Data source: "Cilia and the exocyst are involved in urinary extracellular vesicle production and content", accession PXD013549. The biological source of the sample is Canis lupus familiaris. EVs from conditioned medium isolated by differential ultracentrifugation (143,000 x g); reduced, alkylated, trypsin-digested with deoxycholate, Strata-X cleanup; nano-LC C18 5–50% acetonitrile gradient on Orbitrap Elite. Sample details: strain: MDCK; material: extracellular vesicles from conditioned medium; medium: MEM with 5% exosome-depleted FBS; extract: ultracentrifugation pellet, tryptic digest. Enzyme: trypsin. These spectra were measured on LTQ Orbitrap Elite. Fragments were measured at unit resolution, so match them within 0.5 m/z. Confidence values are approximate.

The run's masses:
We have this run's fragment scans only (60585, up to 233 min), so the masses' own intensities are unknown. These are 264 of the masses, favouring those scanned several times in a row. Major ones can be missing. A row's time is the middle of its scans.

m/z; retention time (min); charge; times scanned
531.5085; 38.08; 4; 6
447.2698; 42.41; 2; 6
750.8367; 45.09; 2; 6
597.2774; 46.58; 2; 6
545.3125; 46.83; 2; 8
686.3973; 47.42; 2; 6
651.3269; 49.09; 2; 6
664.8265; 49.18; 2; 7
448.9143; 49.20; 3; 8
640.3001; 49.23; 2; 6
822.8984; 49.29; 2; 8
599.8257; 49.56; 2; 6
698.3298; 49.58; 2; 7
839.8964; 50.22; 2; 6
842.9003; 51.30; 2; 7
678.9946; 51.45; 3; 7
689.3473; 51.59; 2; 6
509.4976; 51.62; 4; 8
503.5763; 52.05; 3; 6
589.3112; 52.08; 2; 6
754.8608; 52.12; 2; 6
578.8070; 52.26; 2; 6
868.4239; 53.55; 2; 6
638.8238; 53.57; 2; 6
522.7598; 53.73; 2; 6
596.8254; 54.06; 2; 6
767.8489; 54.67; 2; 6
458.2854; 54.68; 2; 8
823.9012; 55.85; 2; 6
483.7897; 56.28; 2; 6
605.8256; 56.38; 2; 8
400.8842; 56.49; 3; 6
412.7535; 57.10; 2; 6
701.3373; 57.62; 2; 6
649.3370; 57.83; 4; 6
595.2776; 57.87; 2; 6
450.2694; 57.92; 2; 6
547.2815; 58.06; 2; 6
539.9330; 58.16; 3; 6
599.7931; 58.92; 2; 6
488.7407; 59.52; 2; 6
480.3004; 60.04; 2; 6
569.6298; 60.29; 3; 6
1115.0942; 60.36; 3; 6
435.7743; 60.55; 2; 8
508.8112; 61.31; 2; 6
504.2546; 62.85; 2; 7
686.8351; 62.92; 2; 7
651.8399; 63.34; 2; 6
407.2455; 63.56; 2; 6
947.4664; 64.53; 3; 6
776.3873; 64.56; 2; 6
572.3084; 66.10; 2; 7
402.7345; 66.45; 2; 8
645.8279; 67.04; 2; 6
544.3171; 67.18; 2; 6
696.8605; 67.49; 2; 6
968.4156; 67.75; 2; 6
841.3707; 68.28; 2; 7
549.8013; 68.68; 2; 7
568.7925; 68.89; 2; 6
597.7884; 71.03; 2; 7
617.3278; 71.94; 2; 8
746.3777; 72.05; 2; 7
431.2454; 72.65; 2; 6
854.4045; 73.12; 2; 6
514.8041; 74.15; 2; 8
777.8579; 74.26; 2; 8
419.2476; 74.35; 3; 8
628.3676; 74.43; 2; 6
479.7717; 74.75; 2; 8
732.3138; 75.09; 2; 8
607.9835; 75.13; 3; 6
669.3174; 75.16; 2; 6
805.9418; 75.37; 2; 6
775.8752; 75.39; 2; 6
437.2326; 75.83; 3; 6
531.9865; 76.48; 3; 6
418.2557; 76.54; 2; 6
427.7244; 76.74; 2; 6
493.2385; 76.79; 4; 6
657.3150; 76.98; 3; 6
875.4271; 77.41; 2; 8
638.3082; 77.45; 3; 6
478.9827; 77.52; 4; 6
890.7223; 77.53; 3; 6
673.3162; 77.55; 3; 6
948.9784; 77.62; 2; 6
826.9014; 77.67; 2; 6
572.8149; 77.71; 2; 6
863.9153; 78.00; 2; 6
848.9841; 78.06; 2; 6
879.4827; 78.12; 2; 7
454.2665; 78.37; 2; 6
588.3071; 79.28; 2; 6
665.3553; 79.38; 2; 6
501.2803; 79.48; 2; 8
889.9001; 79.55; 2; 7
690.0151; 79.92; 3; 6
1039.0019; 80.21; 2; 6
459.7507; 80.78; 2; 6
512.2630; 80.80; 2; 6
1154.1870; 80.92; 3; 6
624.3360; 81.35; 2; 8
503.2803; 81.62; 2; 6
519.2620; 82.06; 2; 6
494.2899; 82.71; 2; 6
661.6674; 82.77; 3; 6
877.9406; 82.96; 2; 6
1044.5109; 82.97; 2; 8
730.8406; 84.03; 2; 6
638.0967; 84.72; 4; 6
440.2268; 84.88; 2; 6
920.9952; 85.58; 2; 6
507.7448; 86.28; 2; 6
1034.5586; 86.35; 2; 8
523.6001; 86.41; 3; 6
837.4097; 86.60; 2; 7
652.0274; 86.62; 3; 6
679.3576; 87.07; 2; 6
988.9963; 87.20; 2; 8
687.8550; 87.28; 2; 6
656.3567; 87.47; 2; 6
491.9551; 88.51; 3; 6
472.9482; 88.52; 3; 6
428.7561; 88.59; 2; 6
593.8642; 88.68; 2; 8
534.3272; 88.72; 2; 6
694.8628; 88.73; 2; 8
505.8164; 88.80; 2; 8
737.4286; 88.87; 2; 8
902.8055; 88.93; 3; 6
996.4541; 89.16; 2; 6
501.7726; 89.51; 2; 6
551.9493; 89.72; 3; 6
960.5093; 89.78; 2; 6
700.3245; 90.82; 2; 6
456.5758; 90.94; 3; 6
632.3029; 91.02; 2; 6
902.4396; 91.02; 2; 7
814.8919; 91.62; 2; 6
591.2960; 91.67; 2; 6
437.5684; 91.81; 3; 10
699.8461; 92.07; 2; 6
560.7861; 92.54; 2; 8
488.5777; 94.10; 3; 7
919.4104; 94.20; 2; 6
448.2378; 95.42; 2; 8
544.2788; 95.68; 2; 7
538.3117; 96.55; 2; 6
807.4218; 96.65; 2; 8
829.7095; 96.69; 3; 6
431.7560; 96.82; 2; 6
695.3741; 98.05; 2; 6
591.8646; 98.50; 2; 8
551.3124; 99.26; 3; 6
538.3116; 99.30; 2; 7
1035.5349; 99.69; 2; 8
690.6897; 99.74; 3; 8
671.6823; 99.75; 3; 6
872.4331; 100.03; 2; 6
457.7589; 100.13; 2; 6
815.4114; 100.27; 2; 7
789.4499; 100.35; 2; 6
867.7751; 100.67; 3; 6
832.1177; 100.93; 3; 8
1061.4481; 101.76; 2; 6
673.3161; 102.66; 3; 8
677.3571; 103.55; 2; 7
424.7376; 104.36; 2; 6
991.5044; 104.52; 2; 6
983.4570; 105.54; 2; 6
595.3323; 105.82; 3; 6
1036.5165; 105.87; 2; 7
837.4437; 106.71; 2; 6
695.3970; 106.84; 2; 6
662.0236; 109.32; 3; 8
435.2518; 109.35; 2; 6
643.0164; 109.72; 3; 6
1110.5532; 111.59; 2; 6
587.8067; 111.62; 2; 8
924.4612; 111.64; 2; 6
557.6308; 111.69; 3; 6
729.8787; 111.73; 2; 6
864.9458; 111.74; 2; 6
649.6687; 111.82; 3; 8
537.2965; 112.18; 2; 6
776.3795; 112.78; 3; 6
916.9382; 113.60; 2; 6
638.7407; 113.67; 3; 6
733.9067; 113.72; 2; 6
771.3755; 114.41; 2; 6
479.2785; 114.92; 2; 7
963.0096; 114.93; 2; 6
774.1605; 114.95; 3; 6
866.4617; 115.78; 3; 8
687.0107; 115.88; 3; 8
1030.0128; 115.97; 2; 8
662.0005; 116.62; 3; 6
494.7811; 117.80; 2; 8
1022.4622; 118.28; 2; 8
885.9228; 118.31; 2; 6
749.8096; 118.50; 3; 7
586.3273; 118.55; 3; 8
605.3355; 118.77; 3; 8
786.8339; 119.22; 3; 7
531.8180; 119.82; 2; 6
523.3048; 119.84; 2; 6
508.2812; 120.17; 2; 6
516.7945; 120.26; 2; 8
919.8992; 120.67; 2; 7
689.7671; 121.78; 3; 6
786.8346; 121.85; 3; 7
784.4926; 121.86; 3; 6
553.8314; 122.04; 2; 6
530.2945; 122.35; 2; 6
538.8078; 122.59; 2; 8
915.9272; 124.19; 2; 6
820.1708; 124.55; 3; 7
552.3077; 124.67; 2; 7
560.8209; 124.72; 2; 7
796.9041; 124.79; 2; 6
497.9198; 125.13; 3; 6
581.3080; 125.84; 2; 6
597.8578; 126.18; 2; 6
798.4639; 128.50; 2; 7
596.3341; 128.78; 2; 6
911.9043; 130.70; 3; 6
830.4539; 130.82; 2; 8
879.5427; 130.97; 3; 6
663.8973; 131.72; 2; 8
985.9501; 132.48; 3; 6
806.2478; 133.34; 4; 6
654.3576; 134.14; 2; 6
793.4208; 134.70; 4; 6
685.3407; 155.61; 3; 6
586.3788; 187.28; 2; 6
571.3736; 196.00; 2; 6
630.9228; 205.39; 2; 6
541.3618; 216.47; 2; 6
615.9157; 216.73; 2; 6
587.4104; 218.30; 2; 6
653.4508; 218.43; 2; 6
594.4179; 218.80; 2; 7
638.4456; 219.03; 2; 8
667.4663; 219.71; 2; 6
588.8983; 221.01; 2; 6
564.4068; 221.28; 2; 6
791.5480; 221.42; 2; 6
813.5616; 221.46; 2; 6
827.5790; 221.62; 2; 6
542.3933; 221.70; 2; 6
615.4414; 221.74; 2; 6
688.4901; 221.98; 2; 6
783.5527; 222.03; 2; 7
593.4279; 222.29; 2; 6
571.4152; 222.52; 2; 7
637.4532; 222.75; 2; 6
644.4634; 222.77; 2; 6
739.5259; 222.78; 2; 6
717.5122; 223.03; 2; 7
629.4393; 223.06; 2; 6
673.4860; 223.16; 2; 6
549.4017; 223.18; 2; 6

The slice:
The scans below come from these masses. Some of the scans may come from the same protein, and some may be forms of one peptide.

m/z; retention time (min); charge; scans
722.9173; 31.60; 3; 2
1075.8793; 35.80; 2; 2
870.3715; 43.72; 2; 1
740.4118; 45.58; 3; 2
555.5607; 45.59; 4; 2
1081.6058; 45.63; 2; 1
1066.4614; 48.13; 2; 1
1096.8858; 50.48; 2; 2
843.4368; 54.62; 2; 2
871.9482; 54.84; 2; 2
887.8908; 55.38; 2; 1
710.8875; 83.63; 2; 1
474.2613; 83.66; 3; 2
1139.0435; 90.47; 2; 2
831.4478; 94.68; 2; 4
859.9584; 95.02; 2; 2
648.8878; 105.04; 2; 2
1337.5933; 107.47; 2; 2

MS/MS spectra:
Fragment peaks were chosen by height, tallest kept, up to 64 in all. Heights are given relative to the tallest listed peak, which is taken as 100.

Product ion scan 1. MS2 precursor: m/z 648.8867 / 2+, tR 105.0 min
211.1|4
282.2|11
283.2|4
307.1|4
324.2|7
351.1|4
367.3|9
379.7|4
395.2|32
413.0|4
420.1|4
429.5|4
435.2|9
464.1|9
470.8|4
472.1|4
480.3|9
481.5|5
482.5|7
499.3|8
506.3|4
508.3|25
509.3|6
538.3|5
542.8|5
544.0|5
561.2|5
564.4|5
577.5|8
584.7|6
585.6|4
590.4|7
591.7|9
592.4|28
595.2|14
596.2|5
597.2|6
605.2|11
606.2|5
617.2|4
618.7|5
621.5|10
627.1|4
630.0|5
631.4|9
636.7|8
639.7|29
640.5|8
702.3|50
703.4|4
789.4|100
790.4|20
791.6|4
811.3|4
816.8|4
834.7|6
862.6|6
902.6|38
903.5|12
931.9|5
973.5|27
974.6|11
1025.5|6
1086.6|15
Peptide call: LPLAISPVAYPR (confidence 99%)
Source protein: Tubulin--tyrosine ligase-like protein 12 SET-like domain-containing protein (A0A8C0YXI2)
Peak labels:
m/z 435.2: y3
m/z 506.3: y4
m/z 605.2: y5
m/z 702.3: y6
m/z 789.4: y7
m/z 902.6: y8
m/z 973.5: y9
m/z 1086.6: y10
m/z 592.4: y11 2+
m/z 211.1: b2
m/z 324.2: b3
m/z 395.2: b4
m/z 508.3: b5
m/z 595.2: b6
m/z 862.6: b9
m/z 1025.5: b10
m/z 367.3: a4
m/z 480.3: a5
m/z 639.7: parent-H2O 2+
m/z 509.3: b5 M+1
m/z 596.2: b6 M+1
m/z 606.2: y5 M+1
m/z 703.4: y6 M+1
m/z 790.4: y7 M+1
m/z 903.5: y8 M+1
m/z 974.6: y9 M+1

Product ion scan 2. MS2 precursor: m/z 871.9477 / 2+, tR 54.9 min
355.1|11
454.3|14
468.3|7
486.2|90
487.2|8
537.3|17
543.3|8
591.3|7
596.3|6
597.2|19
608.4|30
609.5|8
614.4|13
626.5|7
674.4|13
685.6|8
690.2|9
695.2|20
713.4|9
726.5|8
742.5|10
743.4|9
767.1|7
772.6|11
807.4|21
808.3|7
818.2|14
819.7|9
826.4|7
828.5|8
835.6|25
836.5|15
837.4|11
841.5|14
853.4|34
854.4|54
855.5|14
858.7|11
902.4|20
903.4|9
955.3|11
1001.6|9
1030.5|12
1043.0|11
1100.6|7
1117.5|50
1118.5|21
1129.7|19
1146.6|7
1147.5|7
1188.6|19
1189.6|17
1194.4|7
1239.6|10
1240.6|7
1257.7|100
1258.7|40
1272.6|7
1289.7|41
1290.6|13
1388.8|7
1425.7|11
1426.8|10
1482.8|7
Peptide call: [+57.0215]-ALLVTASQC[+57.0215]QQPAGNK (confidence 65%)
Source protein: Adenylyl cyclase-associated protein (CAP1, A0A8C0YXX5), if the peptide is right
Peak labels:
m/z 486.2: y5
m/z 614.4: y6
m/z 742.5: y7
m/z 902.4: y8
m/z 1030.5: y9
m/z 1117.5: y10
m/z 1188.6: y11
m/z 1289.7: y12
m/z 1388.8: y13
m/z 355.1: b3
m/z 454.3: b4
m/z 626.5: b6
m/z 713.4: b7
m/z 841.5: b8
m/z 1001.6: b9
m/z 1129.7: b10
m/z 1257.7: b11
m/z 1425.7: b13
m/z 1482.8: b14
m/z 468.3: y5-H2O
m/z 596.3: y6-H2O
m/z 597.2: y6-NH3
m/z 1100.6: y10-NH3
m/z 1272.6: y12-NH3
m/z 537.3: b5-H2O
m/z 608.4: b6-H2O
m/z 1239.6: b11-H2O
m/z 487.2: y5 M+1
m/z 609.5: b6-H2O M+1
m/z 903.4: y8 M+1
m/z 1118.5: y10 M+1
m/z 1189.6: y11 M+1
m/z 1258.7: b11 M+1
m/z 1290.6: y12 M+1
m/z 1426.8: b13 M+1

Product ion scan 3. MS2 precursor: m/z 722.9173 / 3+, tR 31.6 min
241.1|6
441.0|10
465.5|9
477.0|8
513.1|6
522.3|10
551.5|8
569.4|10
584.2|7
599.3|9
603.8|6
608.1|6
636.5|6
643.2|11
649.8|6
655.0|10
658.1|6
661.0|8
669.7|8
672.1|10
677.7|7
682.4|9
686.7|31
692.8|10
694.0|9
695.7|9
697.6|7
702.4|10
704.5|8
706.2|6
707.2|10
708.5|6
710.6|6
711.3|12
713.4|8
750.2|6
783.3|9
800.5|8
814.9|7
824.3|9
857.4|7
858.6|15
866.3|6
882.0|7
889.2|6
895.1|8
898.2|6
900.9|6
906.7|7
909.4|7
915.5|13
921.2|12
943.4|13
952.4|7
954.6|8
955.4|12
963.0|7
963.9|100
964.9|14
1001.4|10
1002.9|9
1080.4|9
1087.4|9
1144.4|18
Peptide call: M[+15.9949]DPNC[+57.0215]SC[+57.0215]AAGGSC[+57.0215]TC[+57.0215]AGSC[+57.0215]K (confidence 90%)
Source protein: Metallothionein-2 (MT2A, Q9XST5)
Peak labels:
m/z 522.3: y5
m/z 783.3: y7
m/z 943.4: y8
m/z 1087.4: y10
m/z 1144.4: y11
m/z 952.4: b8
m/z 1080.4: b10
m/z 569.4: b11 2+
m/z 692.8: b13 2+
m/z 599.3: y12-H2O 2+
m/z 1001.4: y19-H2O 2+
m/z 603.8: b12-H2O 2+

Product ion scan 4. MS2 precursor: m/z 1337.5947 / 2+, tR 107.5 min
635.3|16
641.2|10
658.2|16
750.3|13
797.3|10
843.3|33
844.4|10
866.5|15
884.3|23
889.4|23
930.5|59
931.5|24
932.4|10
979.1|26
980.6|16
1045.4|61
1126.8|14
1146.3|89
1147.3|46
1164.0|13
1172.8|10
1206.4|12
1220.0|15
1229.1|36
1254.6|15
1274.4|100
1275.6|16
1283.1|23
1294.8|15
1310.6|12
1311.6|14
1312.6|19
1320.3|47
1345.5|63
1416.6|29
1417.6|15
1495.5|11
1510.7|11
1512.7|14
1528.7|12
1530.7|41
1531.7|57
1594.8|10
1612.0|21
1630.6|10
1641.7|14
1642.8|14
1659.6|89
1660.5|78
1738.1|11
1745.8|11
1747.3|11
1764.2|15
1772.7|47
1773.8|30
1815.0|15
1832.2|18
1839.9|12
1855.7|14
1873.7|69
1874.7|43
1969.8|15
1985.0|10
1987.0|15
Peptide call: LSEGDVSLTIENAAQTDSGQYC[+57.0215]C[+57.0215]R (confidence 99%)
Source protein: Hepatitis A virus cellular receptor 1 (HAVCR1, A0A8P0NP67)
Peak labels:
m/z 658.2: y4
m/z 843.3: y6
m/z 930.5: y7
m/z 1045.4: y8
m/z 1146.3: y9
m/z 1274.4: y10
m/z 1345.5: y11
m/z 1416.6: y12
m/z 1530.7: y13
m/z 1659.6: y14
m/z 1772.7: y15
m/z 1873.7: y16
m/z 1987.0: y17
m/z 1528.7: b15
m/z 641.2: y4-NH3
m/z 1969.8: y17-NH3
m/z 1311.6: b13-H2O
m/z 1312.6: b13-NH3
m/z 1510.7: b15-H2O
m/z 844.4: y6 M+1
m/z 931.5: y7 M+1
m/z 1147.3: y9 M+1
m/z 1417.6: y12 M+1
m/z 1660.5: y14 M+1
m/z 1773.8: y15 M+1
m/z 1874.7: y16 M+1

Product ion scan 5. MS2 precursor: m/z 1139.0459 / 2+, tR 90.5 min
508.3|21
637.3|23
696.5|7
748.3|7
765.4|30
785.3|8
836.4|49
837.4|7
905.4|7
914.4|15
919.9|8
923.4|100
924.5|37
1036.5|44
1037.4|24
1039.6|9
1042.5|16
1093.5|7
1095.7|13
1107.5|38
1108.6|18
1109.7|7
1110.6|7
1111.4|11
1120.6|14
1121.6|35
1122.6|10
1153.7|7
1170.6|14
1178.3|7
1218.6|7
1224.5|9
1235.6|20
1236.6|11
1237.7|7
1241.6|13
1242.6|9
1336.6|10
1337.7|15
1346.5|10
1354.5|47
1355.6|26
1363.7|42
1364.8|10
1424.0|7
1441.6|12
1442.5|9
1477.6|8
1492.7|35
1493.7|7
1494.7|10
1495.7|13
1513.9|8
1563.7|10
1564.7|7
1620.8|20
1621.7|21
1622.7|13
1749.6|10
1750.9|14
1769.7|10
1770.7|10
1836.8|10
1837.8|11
Peptide call: AQQLSEGAEQQALSAQEGFER (confidence 99%)
Source protein: Laminin subunit beta-3 (LAMB3, A0A8I3MTX6)
Peak labels:
m/z 508.3: y4
m/z 637.3: y5
m/z 765.4: y6
m/z 836.4: y7
m/z 923.4: y8
m/z 1036.5: y9
m/z 1107.5: y10
m/z 1235.6: y11
m/z 1363.7: y12
m/z 1492.7: y13
m/z 1563.7: y14
m/z 1620.8: y15
m/z 1836.8: y17
m/z 1039.6: y19 2+
m/z 785.3: b8
m/z 914.4: b9
m/z 1042.5: b10
m/z 1170.6: b11
m/z 1241.6: b12
m/z 1354.5: b13
m/z 1441.6: b14
m/z 1769.7: b17
m/z 748.3: y6-NH3
m/z 905.4: y8-H2O
m/z 1218.6: y11-NH3
m/z 1346.5: y12-NH3
m/z 696.5: b7-H2O
m/z 1153.7: b11-NH3
m/z 1224.5: b12-NH3
m/z 1336.6: b13-H2O
m/z 1337.7: b13-NH3
m/z 1494.7: b15-H2O
m/z 1495.7: b15-NH3
m/z 837.4: y7 M+1
m/z 924.5: y8 M+1
m/z 1037.4: y9 M+1
m/z 1108.6: y10 M+1
m/z 1236.6: y11 M+1
m/z 1242.6: b12 M+1
m/z 1355.6: b13 M+1
m/z 1364.8: y12 M+1
m/z 1442.5: b14 M+1
m/z 1493.7: y13 M+1
m/z 1564.7: y14 M+1
m/z 1621.7: y15 M+1
m/z 1770.7: b17 M+1
m/z 1837.8: y17 M+1

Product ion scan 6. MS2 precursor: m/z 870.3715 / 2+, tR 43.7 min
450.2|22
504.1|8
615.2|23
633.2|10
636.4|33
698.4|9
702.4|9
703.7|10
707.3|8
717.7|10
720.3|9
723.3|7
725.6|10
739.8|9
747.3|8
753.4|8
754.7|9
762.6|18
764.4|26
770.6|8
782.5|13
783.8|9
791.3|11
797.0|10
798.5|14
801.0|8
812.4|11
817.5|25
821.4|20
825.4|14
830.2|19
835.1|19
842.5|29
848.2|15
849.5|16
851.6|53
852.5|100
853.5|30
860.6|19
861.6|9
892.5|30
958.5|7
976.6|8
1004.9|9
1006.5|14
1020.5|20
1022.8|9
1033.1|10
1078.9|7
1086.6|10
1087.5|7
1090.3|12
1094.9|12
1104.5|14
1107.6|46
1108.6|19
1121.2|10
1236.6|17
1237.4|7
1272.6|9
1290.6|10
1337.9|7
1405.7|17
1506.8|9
Peptide call: ASEDTESQQQWDTSK (confidence 99%)
Source protein: Spectrin beta chain (SPTBN1, A0A8C0T149)
Peak labels:
m/z 450.2: y4
m/z 636.4: y5
m/z 764.4: y6
m/z 892.5: y7
m/z 1020.5: y8
m/z 1107.6: y9
m/z 1236.6: y10
m/z 835.1: y14 2+
m/z 633.2: b6
m/z 720.3: b7
m/z 848.2: b8
m/z 976.6: b9
m/z 1104.5: b10
m/z 1290.6: b11
m/z 1405.7: b12
m/z 1506.8: b13
m/z 747.3: y6-NH3
m/z 615.2: b6-H2O
m/z 958.5: b9-H2O
m/z 1086.6: b10-H2O
m/z 1272.6: b11-H2O
m/z 1108.6: y9 M+1
m/z 1237.4: y10 M+1

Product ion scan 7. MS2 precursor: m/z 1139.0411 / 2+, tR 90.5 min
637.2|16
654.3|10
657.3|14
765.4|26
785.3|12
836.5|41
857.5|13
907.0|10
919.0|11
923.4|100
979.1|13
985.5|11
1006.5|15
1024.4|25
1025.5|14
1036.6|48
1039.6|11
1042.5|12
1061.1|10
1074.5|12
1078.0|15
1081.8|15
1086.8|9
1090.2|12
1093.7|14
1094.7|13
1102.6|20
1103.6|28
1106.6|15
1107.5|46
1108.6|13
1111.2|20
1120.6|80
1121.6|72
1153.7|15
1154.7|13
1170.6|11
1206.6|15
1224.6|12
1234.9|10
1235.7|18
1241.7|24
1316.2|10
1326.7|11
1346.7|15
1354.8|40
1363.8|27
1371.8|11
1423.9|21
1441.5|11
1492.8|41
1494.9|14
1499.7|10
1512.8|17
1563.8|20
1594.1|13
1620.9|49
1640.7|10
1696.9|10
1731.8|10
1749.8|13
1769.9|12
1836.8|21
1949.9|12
The same precursor as scan 5 and at about the same time. The peaks in common include scan 5's y10, y11, y12, y13, y14, y15, y17 and y19 2+.
Peptide call: AQQLSEGAEQQALSAQEGFER (confidence 99%)
Source protein: Laminin subunit beta-3 (LAMB3, A0A8I3MTX6)
Peak labels:
m/z 765.4: y6
m/z 836.5: y7
m/z 923.4: y8
m/z 1036.6: y9
m/z 1107.5: y10
m/z 1235.7: y11
m/z 1363.8: y12
m/z 1492.8: y13
m/z 1563.8: y14
m/z 1620.9: y15
m/z 1749.8: y16
m/z 1836.8: y17
m/z 919.0: y17 2+
m/z 1949.9: y18
m/z 1039.6: y19 2+
m/z 1103.6: y20 2+
m/z 657.3: b6
m/z 1042.5: b10
m/z 1170.6: b11
m/z 1241.7: b12
m/z 1354.8: b13
m/z 1512.8: b15
m/z 1769.9: b17
m/z 1153.7: b11-NH3
m/z 1224.6: b12-NH3
m/z 1423.9: b14-H2O
m/z 1494.9: b15-H2O
m/z 1326.7: a13
m/z 1108.6: y10 M+1
m/z 1154.7: b11-NH3 M+1

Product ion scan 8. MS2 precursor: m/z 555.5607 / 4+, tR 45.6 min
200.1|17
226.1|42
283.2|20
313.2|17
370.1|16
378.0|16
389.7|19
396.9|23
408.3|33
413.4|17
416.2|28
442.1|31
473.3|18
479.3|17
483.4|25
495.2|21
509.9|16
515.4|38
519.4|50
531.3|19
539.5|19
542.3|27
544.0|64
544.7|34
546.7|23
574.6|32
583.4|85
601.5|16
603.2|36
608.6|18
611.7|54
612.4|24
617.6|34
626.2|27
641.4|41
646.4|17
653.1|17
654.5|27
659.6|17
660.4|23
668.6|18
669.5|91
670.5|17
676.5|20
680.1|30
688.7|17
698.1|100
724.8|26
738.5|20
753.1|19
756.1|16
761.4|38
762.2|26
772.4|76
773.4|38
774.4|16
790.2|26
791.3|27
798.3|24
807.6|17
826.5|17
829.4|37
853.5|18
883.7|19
Peptide call: none found

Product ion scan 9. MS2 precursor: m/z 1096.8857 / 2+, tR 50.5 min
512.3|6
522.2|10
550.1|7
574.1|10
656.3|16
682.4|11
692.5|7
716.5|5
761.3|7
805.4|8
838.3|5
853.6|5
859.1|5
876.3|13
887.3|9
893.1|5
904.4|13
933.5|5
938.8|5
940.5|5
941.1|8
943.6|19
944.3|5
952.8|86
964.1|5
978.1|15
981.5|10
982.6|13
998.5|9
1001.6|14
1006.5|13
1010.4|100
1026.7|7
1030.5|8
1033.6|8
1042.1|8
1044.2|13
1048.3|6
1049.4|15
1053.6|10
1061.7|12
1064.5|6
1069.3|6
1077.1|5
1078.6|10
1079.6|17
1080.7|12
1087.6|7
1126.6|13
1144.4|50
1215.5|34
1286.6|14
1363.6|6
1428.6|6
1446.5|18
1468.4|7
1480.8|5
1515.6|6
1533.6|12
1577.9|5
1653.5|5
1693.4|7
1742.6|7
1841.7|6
Peptide call: [+42.0106]-MDPNC[+57.0215]SC[+57.0215]AAGGSC[+57.0215]TC[+57.0215]AGSC[+57.0215]K (confidence 99%)
Source protein: Metallothionein-2 (MT2A, Q9XST5)
Peak labels:
m/z 522.2: y5
m/z 682.4: y6
m/z 1030.5: y9
m/z 1144.4: y11
m/z 1215.5: y12
m/z 1286.6: y13
m/z 1446.5: y14
m/z 1533.6: y15
m/z 904.4: y17 2+
m/z 952.8: y18 2+
m/z 1010.4: y19 2+
m/z 1049.4: b9
m/z 1742.6: b16
m/z 1428.6: y14-H2O
m/z 1515.6: y15-H2O
m/z 838.3: y16-H2O 2+
m/z 1001.6: y19-H2O 2+
m/z 1653.5: b15-H2O

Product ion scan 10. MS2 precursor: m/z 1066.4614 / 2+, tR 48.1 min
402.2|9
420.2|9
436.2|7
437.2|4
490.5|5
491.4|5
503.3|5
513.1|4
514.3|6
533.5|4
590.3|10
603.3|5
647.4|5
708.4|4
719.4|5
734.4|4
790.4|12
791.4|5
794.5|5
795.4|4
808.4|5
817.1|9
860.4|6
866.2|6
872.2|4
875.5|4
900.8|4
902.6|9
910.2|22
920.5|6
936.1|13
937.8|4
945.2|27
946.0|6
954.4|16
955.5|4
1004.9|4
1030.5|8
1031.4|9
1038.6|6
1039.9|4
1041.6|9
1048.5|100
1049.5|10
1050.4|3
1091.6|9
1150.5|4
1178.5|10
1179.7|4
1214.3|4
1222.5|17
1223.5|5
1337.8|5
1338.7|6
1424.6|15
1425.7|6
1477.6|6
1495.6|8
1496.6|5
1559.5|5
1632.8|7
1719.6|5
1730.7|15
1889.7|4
Peptide call: LEAVSHASDMHC[+57.0215]GYGDSAPK (confidence 99%)
Source protein: Adenylyl cyclase-associated protein (CAP1, A0A8C0YXX5)
Peak labels:
m/z 402.2: y4
m/z 794.5: y8
m/z 954.4: y9
m/z 1091.6: y10
m/z 1222.5: y11
m/z 1424.6: y13
m/z 1495.6: y14
m/z 1632.8: y15
m/z 817.1: y15 2+
m/z 1719.6: y16
m/z 860.4: y16 2+
m/z 910.2: y17 2+
m/z 708.4: b7
m/z 1041.6: b10
m/z 1178.5: b11
m/z 1338.7: b12
m/z 1730.7: b16
m/z 719.4: y7-H2O
m/z 1477.6: y14-H2O
m/z 936.1: b18-H2O 2+
m/z 945.2: y18 2+ or b18 2+
m/z 955.5: y9 M+1
m/z 1179.7: b11 M+1
m/z 1223.5: y11 M+1
m/z 1425.7: y13 M+1
m/z 1496.6: y14 M+1

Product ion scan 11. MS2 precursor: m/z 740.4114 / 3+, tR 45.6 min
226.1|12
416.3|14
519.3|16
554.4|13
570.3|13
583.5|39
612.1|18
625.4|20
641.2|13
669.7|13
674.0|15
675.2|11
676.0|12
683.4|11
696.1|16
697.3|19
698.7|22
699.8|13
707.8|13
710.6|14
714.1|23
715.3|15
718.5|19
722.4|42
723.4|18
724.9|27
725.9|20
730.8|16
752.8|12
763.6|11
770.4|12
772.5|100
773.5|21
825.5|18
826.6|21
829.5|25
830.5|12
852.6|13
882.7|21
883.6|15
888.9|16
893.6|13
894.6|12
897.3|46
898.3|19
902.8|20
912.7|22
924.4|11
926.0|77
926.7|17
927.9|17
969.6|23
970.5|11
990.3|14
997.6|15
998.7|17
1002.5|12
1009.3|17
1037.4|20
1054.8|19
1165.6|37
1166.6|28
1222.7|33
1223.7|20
Peptide call: [+57.0215]-SGPKPFSAPKPGVSPSPKPTAK (confidence 15%) / SGPKPFSAPK[+57.0215]PGVSPSPKPTAK (confidence 15%) / SGPK[+57.0215]PFSAPKPGVSPSPKPTAK (confidence 5%)
Localization is not certain.
Source protein: Adenylyl cyclase-associated protein (CAP1, A0A8C0YXX5), if the peptide is right
Peak labels (top candidate):
m/z 416.3: y4
m/z 825.5: y8
m/z 912.7: y9
m/z 1165.6: y12
m/z 583.5: y12 2+
m/z 696.1: y14 2+
m/z 897.3: y18 2+
m/z 829.5: b8
m/z 926.7: b9
m/z 1054.8: b10
m/z 902.8: b18 2+
m/z 641.2: y19 3+ or y6
m/z 830.5: b8 M+1
m/z 1166.6: y12 M+1

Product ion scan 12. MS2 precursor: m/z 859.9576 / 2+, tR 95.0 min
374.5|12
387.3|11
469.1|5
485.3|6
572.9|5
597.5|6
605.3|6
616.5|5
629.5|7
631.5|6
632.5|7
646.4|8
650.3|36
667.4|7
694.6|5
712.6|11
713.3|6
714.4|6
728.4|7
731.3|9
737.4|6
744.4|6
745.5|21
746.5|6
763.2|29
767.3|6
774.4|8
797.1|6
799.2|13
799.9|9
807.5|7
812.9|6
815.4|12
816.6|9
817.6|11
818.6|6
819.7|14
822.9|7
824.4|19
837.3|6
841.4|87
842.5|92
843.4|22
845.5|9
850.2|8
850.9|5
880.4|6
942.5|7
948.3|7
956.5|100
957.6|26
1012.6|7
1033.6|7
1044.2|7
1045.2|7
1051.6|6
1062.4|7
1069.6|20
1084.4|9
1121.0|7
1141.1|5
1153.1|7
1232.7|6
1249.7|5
Peptide call: [+57.0215]-IATSGYLPTQQDVLR (confidence 35%)
Source protein: Guanine nucleotide-binding protein subunit alpha (A0A8C0MP47), if the peptide is right
Peak labels:
m/z 387.3: y3
m/z 956.5: y8
m/z 1069.6: y9
m/z 1232.7: y10
m/z 650.3: b6
m/z 485.3: y4-NH3
m/z 1051.6: y9-H2O
m/z 632.5: b6-H2O
m/z 745.5: b7-H2O
m/z 842.5: b8-H2O or y7-NH3
m/z 746.5: b7-H2O M+1
m/z 957.6: y8 M+1

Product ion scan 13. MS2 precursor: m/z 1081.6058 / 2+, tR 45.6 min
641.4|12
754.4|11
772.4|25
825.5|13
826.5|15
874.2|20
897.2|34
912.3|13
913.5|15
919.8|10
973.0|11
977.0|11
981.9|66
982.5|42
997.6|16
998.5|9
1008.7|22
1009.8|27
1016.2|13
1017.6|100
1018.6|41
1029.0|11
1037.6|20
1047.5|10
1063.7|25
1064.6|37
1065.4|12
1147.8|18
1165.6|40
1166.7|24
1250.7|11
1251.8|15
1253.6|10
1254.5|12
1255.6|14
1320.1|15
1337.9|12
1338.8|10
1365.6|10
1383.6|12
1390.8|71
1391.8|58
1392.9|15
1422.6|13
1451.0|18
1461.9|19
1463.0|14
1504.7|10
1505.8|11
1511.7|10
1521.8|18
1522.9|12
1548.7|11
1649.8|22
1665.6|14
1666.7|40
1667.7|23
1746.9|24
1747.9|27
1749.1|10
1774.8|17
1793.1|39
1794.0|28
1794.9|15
Peptide call: SGPKPFSAPKPGVSPSPKPTAK (confidence 99%)
Source protein: Adenylyl cyclase-associated protein (CAP1, A0A8C0YXX5)
Peak labels:
m/z 641.4: y6
m/z 825.5: y8
m/z 1165.6: y12
m/z 1390.8: y14
m/z 1461.9: y15
m/z 1793.1: y18
m/z 897.2: y18 2+
m/z 1009.8: y20 2+
m/z 772.4: b8
m/z 997.6: b10
m/z 1250.7: b13
m/z 1337.9: b14
m/z 1521.8: b16
m/z 1746.9: b18
m/z 973.0: b20 2+
m/z 1008.7: b21 2+
m/z 754.4: b8-H2O
m/z 998.5: b10 M+1
m/z 1166.7: y12 M+1
m/z 1338.8: b14 M+1
m/z 1391.8: y14 M+1
m/z 1463.0: y15 M+1
m/z 1522.9: b16 M+1
m/z 1747.9: b18 M+1
m/z 1794.0: y18 M+1

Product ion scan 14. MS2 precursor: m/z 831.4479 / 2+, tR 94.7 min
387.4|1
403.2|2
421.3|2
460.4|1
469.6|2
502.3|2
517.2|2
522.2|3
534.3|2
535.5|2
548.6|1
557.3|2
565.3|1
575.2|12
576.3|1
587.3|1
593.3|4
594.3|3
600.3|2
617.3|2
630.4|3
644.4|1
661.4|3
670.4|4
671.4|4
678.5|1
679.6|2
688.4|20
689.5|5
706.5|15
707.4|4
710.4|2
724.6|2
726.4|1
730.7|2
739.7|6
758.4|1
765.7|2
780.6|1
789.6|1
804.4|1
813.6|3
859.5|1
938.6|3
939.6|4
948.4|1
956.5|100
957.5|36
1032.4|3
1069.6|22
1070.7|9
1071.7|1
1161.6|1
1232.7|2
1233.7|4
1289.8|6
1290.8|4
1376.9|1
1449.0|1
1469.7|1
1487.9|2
Peptide call: IATSGYLPTQQDVLR (confidence 99%)
Source protein: Guanine nucleotide-binding protein subunit alpha (A0A8C0MP47)
Peak labels:
m/z 387.4: y3
m/z 502.3: y4
m/z 630.4: y5
m/z 956.5: y8
m/z 1069.6: y9
m/z 1289.8: y11
m/z 739.7: y13 2+
m/z 593.3: b6
m/z 706.5: b7
m/z 1487.9: b14
m/z 938.6: y8-H2O
m/z 939.6: y8-NH3
m/z 575.2: b6-H2O
m/z 688.4: b7-H2O
m/z 576.3: b6-H2O M+1
m/z 689.5: b7-H2O M+1
m/z 707.4: b7 M+1
m/z 957.5: y8 M+1
m/z 1070.7: y9 M+1
m/z 1290.8: y11 M+1

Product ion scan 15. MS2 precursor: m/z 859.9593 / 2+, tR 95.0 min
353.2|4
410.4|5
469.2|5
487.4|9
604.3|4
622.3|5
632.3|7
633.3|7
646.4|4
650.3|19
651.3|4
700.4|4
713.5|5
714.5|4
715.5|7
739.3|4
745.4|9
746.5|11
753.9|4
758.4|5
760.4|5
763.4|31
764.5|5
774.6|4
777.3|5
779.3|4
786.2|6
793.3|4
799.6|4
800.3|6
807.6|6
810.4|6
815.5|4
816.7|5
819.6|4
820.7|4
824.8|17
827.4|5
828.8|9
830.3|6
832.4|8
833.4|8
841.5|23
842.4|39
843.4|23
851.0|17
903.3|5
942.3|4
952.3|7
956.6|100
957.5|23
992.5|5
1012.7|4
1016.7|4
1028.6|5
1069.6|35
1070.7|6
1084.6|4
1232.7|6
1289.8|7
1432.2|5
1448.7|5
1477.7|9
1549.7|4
Relative to scan 14, the neutral mass is about 57.02 Da heavier. Recurring here: scan 14's y8, y9 and y11. Shifted by that mass: that scan's b6 to 650.3, b7 to 763.4.
Peptide call: [+57.0215]-IATSGYLPTQQDVLR (confidence 80%)
Source protein: Guanine nucleotide-binding protein subunit alpha (A0A8C0MP47), if the peptide is right
Peak labels:
m/z 758.4: y6
m/z 956.6: y8
m/z 1069.6: y9
m/z 1232.7: y10
m/z 1289.8: y11
m/z 1477.7: y13
m/z 487.4: b5
m/z 650.3: b6
m/z 763.4: b7
m/z 841.5: y7-H2O
m/z 469.2: b5-H2O
m/z 632.3: b6-H2O
m/z 745.4: b7-H2O
m/z 622.3: a6
m/z 842.4: b8-H2O or y7-NH3
m/z 851.0: parent-H2O 2+
m/z 651.3: b6 M+1
m/z 764.5: b7 M+1
m/z 957.5: y8 M+1
m/z 1070.7: y9 M+1

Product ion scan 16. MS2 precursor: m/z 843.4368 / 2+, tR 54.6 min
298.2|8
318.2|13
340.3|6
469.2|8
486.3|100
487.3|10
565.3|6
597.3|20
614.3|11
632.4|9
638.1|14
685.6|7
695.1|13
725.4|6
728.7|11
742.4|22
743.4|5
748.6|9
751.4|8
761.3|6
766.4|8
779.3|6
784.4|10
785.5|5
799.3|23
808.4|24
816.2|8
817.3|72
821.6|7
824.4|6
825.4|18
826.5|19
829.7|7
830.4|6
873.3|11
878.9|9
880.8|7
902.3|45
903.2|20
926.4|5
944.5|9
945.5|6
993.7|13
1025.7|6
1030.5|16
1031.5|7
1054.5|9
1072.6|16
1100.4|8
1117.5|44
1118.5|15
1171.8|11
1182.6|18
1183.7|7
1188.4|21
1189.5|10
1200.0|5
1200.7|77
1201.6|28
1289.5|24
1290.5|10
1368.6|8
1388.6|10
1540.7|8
Peptide call: ALLVTASQC[+57.0215]QQPAGNK (confidence 99%)
Source protein: Adenylyl cyclase-associated protein (CAP1, A0A8C0YXX5)
Peak labels:
m/z 318.2: y3
m/z 486.3: y5
m/z 614.3: y6
m/z 742.4: y7
m/z 902.3: y8
m/z 1030.5: y9
m/z 1117.5: y10
m/z 1188.4: y11
m/z 1289.5: y12
m/z 1388.6: y13
m/z 695.1: y13 2+
m/z 751.4: y14 2+
m/z 298.2: b3
m/z 784.4: b8
m/z 944.5: b9
m/z 1072.6: b10
m/z 1200.7: b11
m/z 1368.6: b13
m/z 469.2: y5-NH3
m/z 597.3: y6-NH3
m/z 725.4: y7-NH3
m/z 1100.4: y10-NH3
m/z 766.4: b8-H2O
m/z 926.4: b9-H2O
m/z 1054.5: b10-H2O
m/z 1182.6: b11-H2O
m/z 487.3: y5 M+1
m/z 743.4: y7 M+1
m/z 785.5: b8 M+1
m/z 903.2: y8 M+1
m/z 945.5: b9 M+1
m/z 1031.5: y9 M+1
m/z 1118.5: y10 M+1
m/z 1189.5: y11 M+1
m/z 1201.6: b11 M+1
m/z 1290.5: y12 M+1

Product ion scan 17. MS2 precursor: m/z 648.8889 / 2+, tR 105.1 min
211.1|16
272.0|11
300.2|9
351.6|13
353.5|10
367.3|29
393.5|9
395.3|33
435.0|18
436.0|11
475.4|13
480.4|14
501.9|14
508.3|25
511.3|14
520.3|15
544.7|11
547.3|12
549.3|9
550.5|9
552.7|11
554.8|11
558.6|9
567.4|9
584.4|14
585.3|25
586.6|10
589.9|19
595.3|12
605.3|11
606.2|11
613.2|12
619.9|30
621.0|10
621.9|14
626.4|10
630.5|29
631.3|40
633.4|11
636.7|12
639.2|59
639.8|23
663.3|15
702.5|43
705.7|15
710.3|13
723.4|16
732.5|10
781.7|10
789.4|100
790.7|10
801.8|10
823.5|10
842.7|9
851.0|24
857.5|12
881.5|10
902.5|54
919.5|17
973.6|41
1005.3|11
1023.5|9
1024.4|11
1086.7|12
Same precursor as scan 1 and at about the same time. Shared peaks include that scan's b5, b6, y5, y6, y7, y8, y9 and y10.
Peptide call: LPLAISPVAYPR (confidence 99%)
Source protein: Tubulin--tyrosine ligase-like protein 12 SET-like domain-containing protein (A0A8C0YXI2)
Peak labels:
m/z 605.3: y5
m/z 702.5: y6
m/z 789.4: y7
m/z 902.5: y8
m/z 973.6: y9
m/z 1086.7: y10
m/z 211.1: b2
m/z 395.3: b4
m/z 508.3: b5
m/z 595.3: b6
m/z 367.3: a4
m/z 480.4: a5
m/z 567.4: a6
m/z 639.8: parent-H2O 2+

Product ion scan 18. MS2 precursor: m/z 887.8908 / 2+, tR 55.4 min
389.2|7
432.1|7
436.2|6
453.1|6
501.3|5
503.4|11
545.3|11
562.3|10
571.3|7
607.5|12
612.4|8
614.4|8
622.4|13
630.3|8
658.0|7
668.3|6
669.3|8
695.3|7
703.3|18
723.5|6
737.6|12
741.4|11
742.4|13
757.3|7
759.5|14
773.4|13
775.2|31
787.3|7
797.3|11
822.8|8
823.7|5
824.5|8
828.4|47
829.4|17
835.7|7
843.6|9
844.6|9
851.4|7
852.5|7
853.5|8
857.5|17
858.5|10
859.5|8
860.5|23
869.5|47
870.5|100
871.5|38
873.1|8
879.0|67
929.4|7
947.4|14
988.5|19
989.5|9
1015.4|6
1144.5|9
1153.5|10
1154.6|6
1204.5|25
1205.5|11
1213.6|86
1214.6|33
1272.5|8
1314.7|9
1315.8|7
Peptide call: QTAC[+57.0215]TPGAC[+57.0215]PGELC[+57.0215]PR (confidence 99%)
Source protein: Laminin subunit beta-3 (LAMB3, A0A8I3MTX6)
Peak labels:
m/z 432.1: y3
m/z 545.3: y4
m/z 828.4: y7
m/z 988.5: y8
m/z 1213.6: y11
m/z 607.5: y11 2+
m/z 1314.7: y12
m/z 658.0: y12 2+
m/z 773.4: y14 2+
m/z 562.3: b5
m/z 787.3: b8
m/z 947.4: b9
m/z 929.4: b9-H2O
m/z 879.0: parent-H2O 2+
m/z 829.4: y7 M+1
m/z 989.5: y8 M+1
m/z 1214.6: y11 M+1
m/z 1315.8: y12 M+1

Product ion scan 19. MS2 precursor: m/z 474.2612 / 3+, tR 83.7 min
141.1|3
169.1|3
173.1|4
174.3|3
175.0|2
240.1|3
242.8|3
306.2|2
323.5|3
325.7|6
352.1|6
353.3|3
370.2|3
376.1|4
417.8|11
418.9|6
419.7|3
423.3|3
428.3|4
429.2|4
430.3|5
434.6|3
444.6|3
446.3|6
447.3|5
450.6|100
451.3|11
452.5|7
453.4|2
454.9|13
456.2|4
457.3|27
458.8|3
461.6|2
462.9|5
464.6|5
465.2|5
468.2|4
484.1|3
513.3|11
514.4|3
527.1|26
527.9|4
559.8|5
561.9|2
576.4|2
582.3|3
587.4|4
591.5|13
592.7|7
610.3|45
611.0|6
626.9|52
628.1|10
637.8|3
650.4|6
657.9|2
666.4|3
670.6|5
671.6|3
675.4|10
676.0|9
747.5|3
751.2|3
Peptide call: APAEFAALHGPALR (confidence 99%)
Source protein: Tubulin--tyrosine ligase-like protein 12 SET-like domain-containing protein (A0A8C0YXI2)
Peak labels:
m/z 513.3: y5
m/z 650.4: y6
m/z 417.8: y8 2+
m/z 527.1: y10 2+
m/z 591.5: y11 2+
m/z 626.9: y12 2+
m/z 675.4: y13 2+
m/z 450.6: y13 3+
m/z 169.1: b2
m/z 240.1: b3
m/z 587.4: b6
m/z 454.9: b9 2+
m/z 141.1: a2
m/z 514.4: y5 M+1

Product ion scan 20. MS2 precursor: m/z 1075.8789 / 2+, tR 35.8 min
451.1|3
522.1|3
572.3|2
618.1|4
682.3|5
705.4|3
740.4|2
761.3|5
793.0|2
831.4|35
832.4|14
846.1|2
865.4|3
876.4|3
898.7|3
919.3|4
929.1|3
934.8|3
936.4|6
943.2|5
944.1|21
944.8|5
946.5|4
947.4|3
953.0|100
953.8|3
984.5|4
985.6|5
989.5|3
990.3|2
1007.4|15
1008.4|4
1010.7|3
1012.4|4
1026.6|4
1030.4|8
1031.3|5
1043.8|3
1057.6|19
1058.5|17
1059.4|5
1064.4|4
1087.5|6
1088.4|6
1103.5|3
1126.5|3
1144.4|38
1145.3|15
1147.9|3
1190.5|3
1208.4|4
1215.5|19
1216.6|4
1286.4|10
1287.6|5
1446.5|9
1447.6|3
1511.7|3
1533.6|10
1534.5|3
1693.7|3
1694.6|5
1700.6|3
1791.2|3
Compared with scan 3, the neutral mass is about 15.99 Da lighter. Shared peaks include scan 3's y5, y8, y10 and y11. Shifted by that mass: that scan's b8 to 936.4, b10 to 1064.4.
Peptide call: MDPNC[+57.0215]SC[+57.0215]AAGGSC[+57.0215]TC[+57.0215]AGSC[+57.0215]K (confidence 99%)
Source protein: Metallothionein-2 (MT2A, Q9XST5)
Peak labels:
m/z 451.1: y4
m/z 522.1: y5
m/z 682.3: y6
m/z 943.2: y8
m/z 1030.4: y9
m/z 1087.5: y10
m/z 1144.4: y11
m/z 1215.5: y12
m/z 1286.4: y13
m/z 1446.5: y14
m/z 1533.6: y15
m/z 1693.7: y16
m/z 953.0: y18 2+
m/z 618.1: b5
m/z 705.4: b6
m/z 865.4: b7
m/z 936.4: b8
m/z 1007.4: b9
m/z 1064.4: b10
m/z 1208.4: b12
m/z 1700.6: b16
m/z 1012.4: y9-H2O
m/z 1126.5: y11-H2O
m/z 944.1: y18-H2O 2+
m/z 919.3: b8-NH3
m/z 989.5: b9-H2O
m/z 1103.5: b11-H2O
m/z 1190.5: b12-H2O
m/z 1008.4: b9 M+1
m/z 1031.3: y9 M+1
m/z 1145.3: y11 M+1
m/z 1216.6: y12 M+1
m/z 1287.6: y13 M+1
m/z 1447.6: y14 M+1
m/z 1534.5: y15 M+1

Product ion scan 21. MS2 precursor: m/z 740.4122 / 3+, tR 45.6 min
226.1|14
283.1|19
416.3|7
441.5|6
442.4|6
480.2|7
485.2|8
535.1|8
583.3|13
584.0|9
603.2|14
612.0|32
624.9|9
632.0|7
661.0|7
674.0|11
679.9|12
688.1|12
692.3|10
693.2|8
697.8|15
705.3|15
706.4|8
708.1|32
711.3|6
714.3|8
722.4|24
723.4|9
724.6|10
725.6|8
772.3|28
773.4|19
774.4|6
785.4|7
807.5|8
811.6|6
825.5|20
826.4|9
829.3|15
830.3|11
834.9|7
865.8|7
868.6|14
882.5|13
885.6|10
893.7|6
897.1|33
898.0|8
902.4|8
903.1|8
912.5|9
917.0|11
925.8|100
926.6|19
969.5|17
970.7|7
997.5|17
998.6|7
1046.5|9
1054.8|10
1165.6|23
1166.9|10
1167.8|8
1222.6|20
Peptide call: not identified

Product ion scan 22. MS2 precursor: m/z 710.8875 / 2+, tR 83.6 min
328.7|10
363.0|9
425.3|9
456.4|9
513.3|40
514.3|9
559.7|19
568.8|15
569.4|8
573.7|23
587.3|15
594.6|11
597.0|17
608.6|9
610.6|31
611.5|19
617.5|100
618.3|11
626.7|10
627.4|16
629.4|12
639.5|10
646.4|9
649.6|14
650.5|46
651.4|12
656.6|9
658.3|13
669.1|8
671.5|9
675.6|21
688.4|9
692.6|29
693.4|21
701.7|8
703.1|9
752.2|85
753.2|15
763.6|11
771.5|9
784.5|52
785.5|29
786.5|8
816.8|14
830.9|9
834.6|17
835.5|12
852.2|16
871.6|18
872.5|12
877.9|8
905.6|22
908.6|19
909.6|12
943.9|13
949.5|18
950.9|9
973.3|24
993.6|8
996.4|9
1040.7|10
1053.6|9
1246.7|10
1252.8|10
The same neutral mass as scan 19, in a different charge state and at about the same time. Shared peaks include that scan's b6, y5, y6 and y13 2+.
Peptide call: APAEFAALHGPALR (confidence 99%)
Source protein: Tubulin--tyrosine ligase-like protein 12 SET-like domain-containing protein (A0A8C0YXI2)
Peak labels:
m/z 456.4: y4
m/z 513.3: y5
m/z 650.5: y6
m/z 763.6: y7
m/z 834.6: y8
m/z 905.6: y9
m/z 1252.8: y12
m/z 675.6: y13 2+
m/z 587.3: b6
m/z 658.3: b7
m/z 771.5: b8
m/z 908.6: b9
m/z 1246.7: b13
m/z 569.4: b6-H2O
m/z 514.3: y5 M+1
m/z 651.4: y6 M+1
m/z 835.5: y8 M+1
m/z 909.6: b9 M+1

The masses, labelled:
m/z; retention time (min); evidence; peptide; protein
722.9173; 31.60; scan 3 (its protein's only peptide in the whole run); M[+15.9949]DPNC[+57.0215]SC[+57.0215]AAGGSC[+57.0215]TC[+57.0215]AGSC[+57.0215]K; MT2A (rests on one peptide)
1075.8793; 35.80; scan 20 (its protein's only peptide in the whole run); MDPNC[+57.0215]SC[+57.0215]AAGGSC[+57.0215]TC[+57.0215]AGSC[+57.0215]K; MT2A (rests on one peptide)
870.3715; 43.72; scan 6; ASEDTESQQQWDTSK; SPTBN1
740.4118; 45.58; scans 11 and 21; [+57.0215]-SGPKPFSAPKPGVSPSPKPTAK (only a guess); CAP1, if the peptide is right
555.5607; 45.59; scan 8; unknown; -
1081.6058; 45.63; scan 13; SGPKPFSAPKPGVSPSPKPTAK; CAP1
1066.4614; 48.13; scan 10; LEAVSHASDMHC[+57.0215]GYGDSAPK; CAP1
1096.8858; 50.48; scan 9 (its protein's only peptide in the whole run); [+42.0106]-MDPNC[+57.0215]SC[+57.0215]AAGGSC[+57.0215]TC[+57.0215]AGSC[+57.0215]K; MT2A (rests on one peptide)
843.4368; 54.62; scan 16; ALLVTASQC[+57.0215]QQPAGNK; CAP1
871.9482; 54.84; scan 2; [+57.0215]-ALLVTASQC[+57.0215]QQPAGNK (uncertain); CAP1, if the peptide is right
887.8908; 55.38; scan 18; QTAC[+57.0215]TPGAC[+57.0215]PGELC[+57.0215]PR; LAMB3
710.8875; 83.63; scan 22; APAEFAALHGPALR; Tubulin--tyrosine ligase-like protein 12 SET-like domain-containing protein (A0A8C0YXI2)
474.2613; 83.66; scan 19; APAEFAALHGPALR; Tubulin--tyrosine ligase-like protein 12 SET-like domain-containing protein (A0A8C0YXI2)
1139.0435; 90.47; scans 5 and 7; AQQLSEGAEQQALSAQEGFER; LAMB3
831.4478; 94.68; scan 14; IATSGYLPTQQDVLR; Guanine nucleotide-binding protein subunit alpha (A0A8C0MP47)
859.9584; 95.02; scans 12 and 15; [+57.0215]-IATSGYLPTQQDVLR (uncertain); Guanine nucleotide-binding protein subunit alpha (A0A8C0MP47), if the peptide is right
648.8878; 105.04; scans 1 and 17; LPLAISPVAYPR; Tubulin--tyrosine ligase-like protein 12 SET-like domain-containing protein (A0A8C0YXI2)
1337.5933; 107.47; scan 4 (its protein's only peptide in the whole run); LSEGDVSLTIENAAQTDSGQYC[+57.0215]C[+57.0215]R; HAVCR1 (rests on one peptide)

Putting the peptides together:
- Scans 1, 17, 19 and 22: 2 peptides of Tubulin--tyrosine ligase-like protein 12 SET-like domain-containing protein (A0A8C0YXI2). These scans cover residues 203-216 and 487-498 of its 841 residues.
- Scans 5, 7 and 18: 2 peptides of Laminin subunit beta-3 (LAMB3, A0A8I3MTX6). These scans cover residues 793-808 and 1060-1080 of its 1172 residues.
- Scans 10, 13 and 16: 3 peptides of Adenylyl cyclase-associated protein (CAP1, A0A8C0YXX5). These scans cover residues 18-37, 85-100 and 295-316 of its 475 residues. Scans 2 and 11 may belong here too.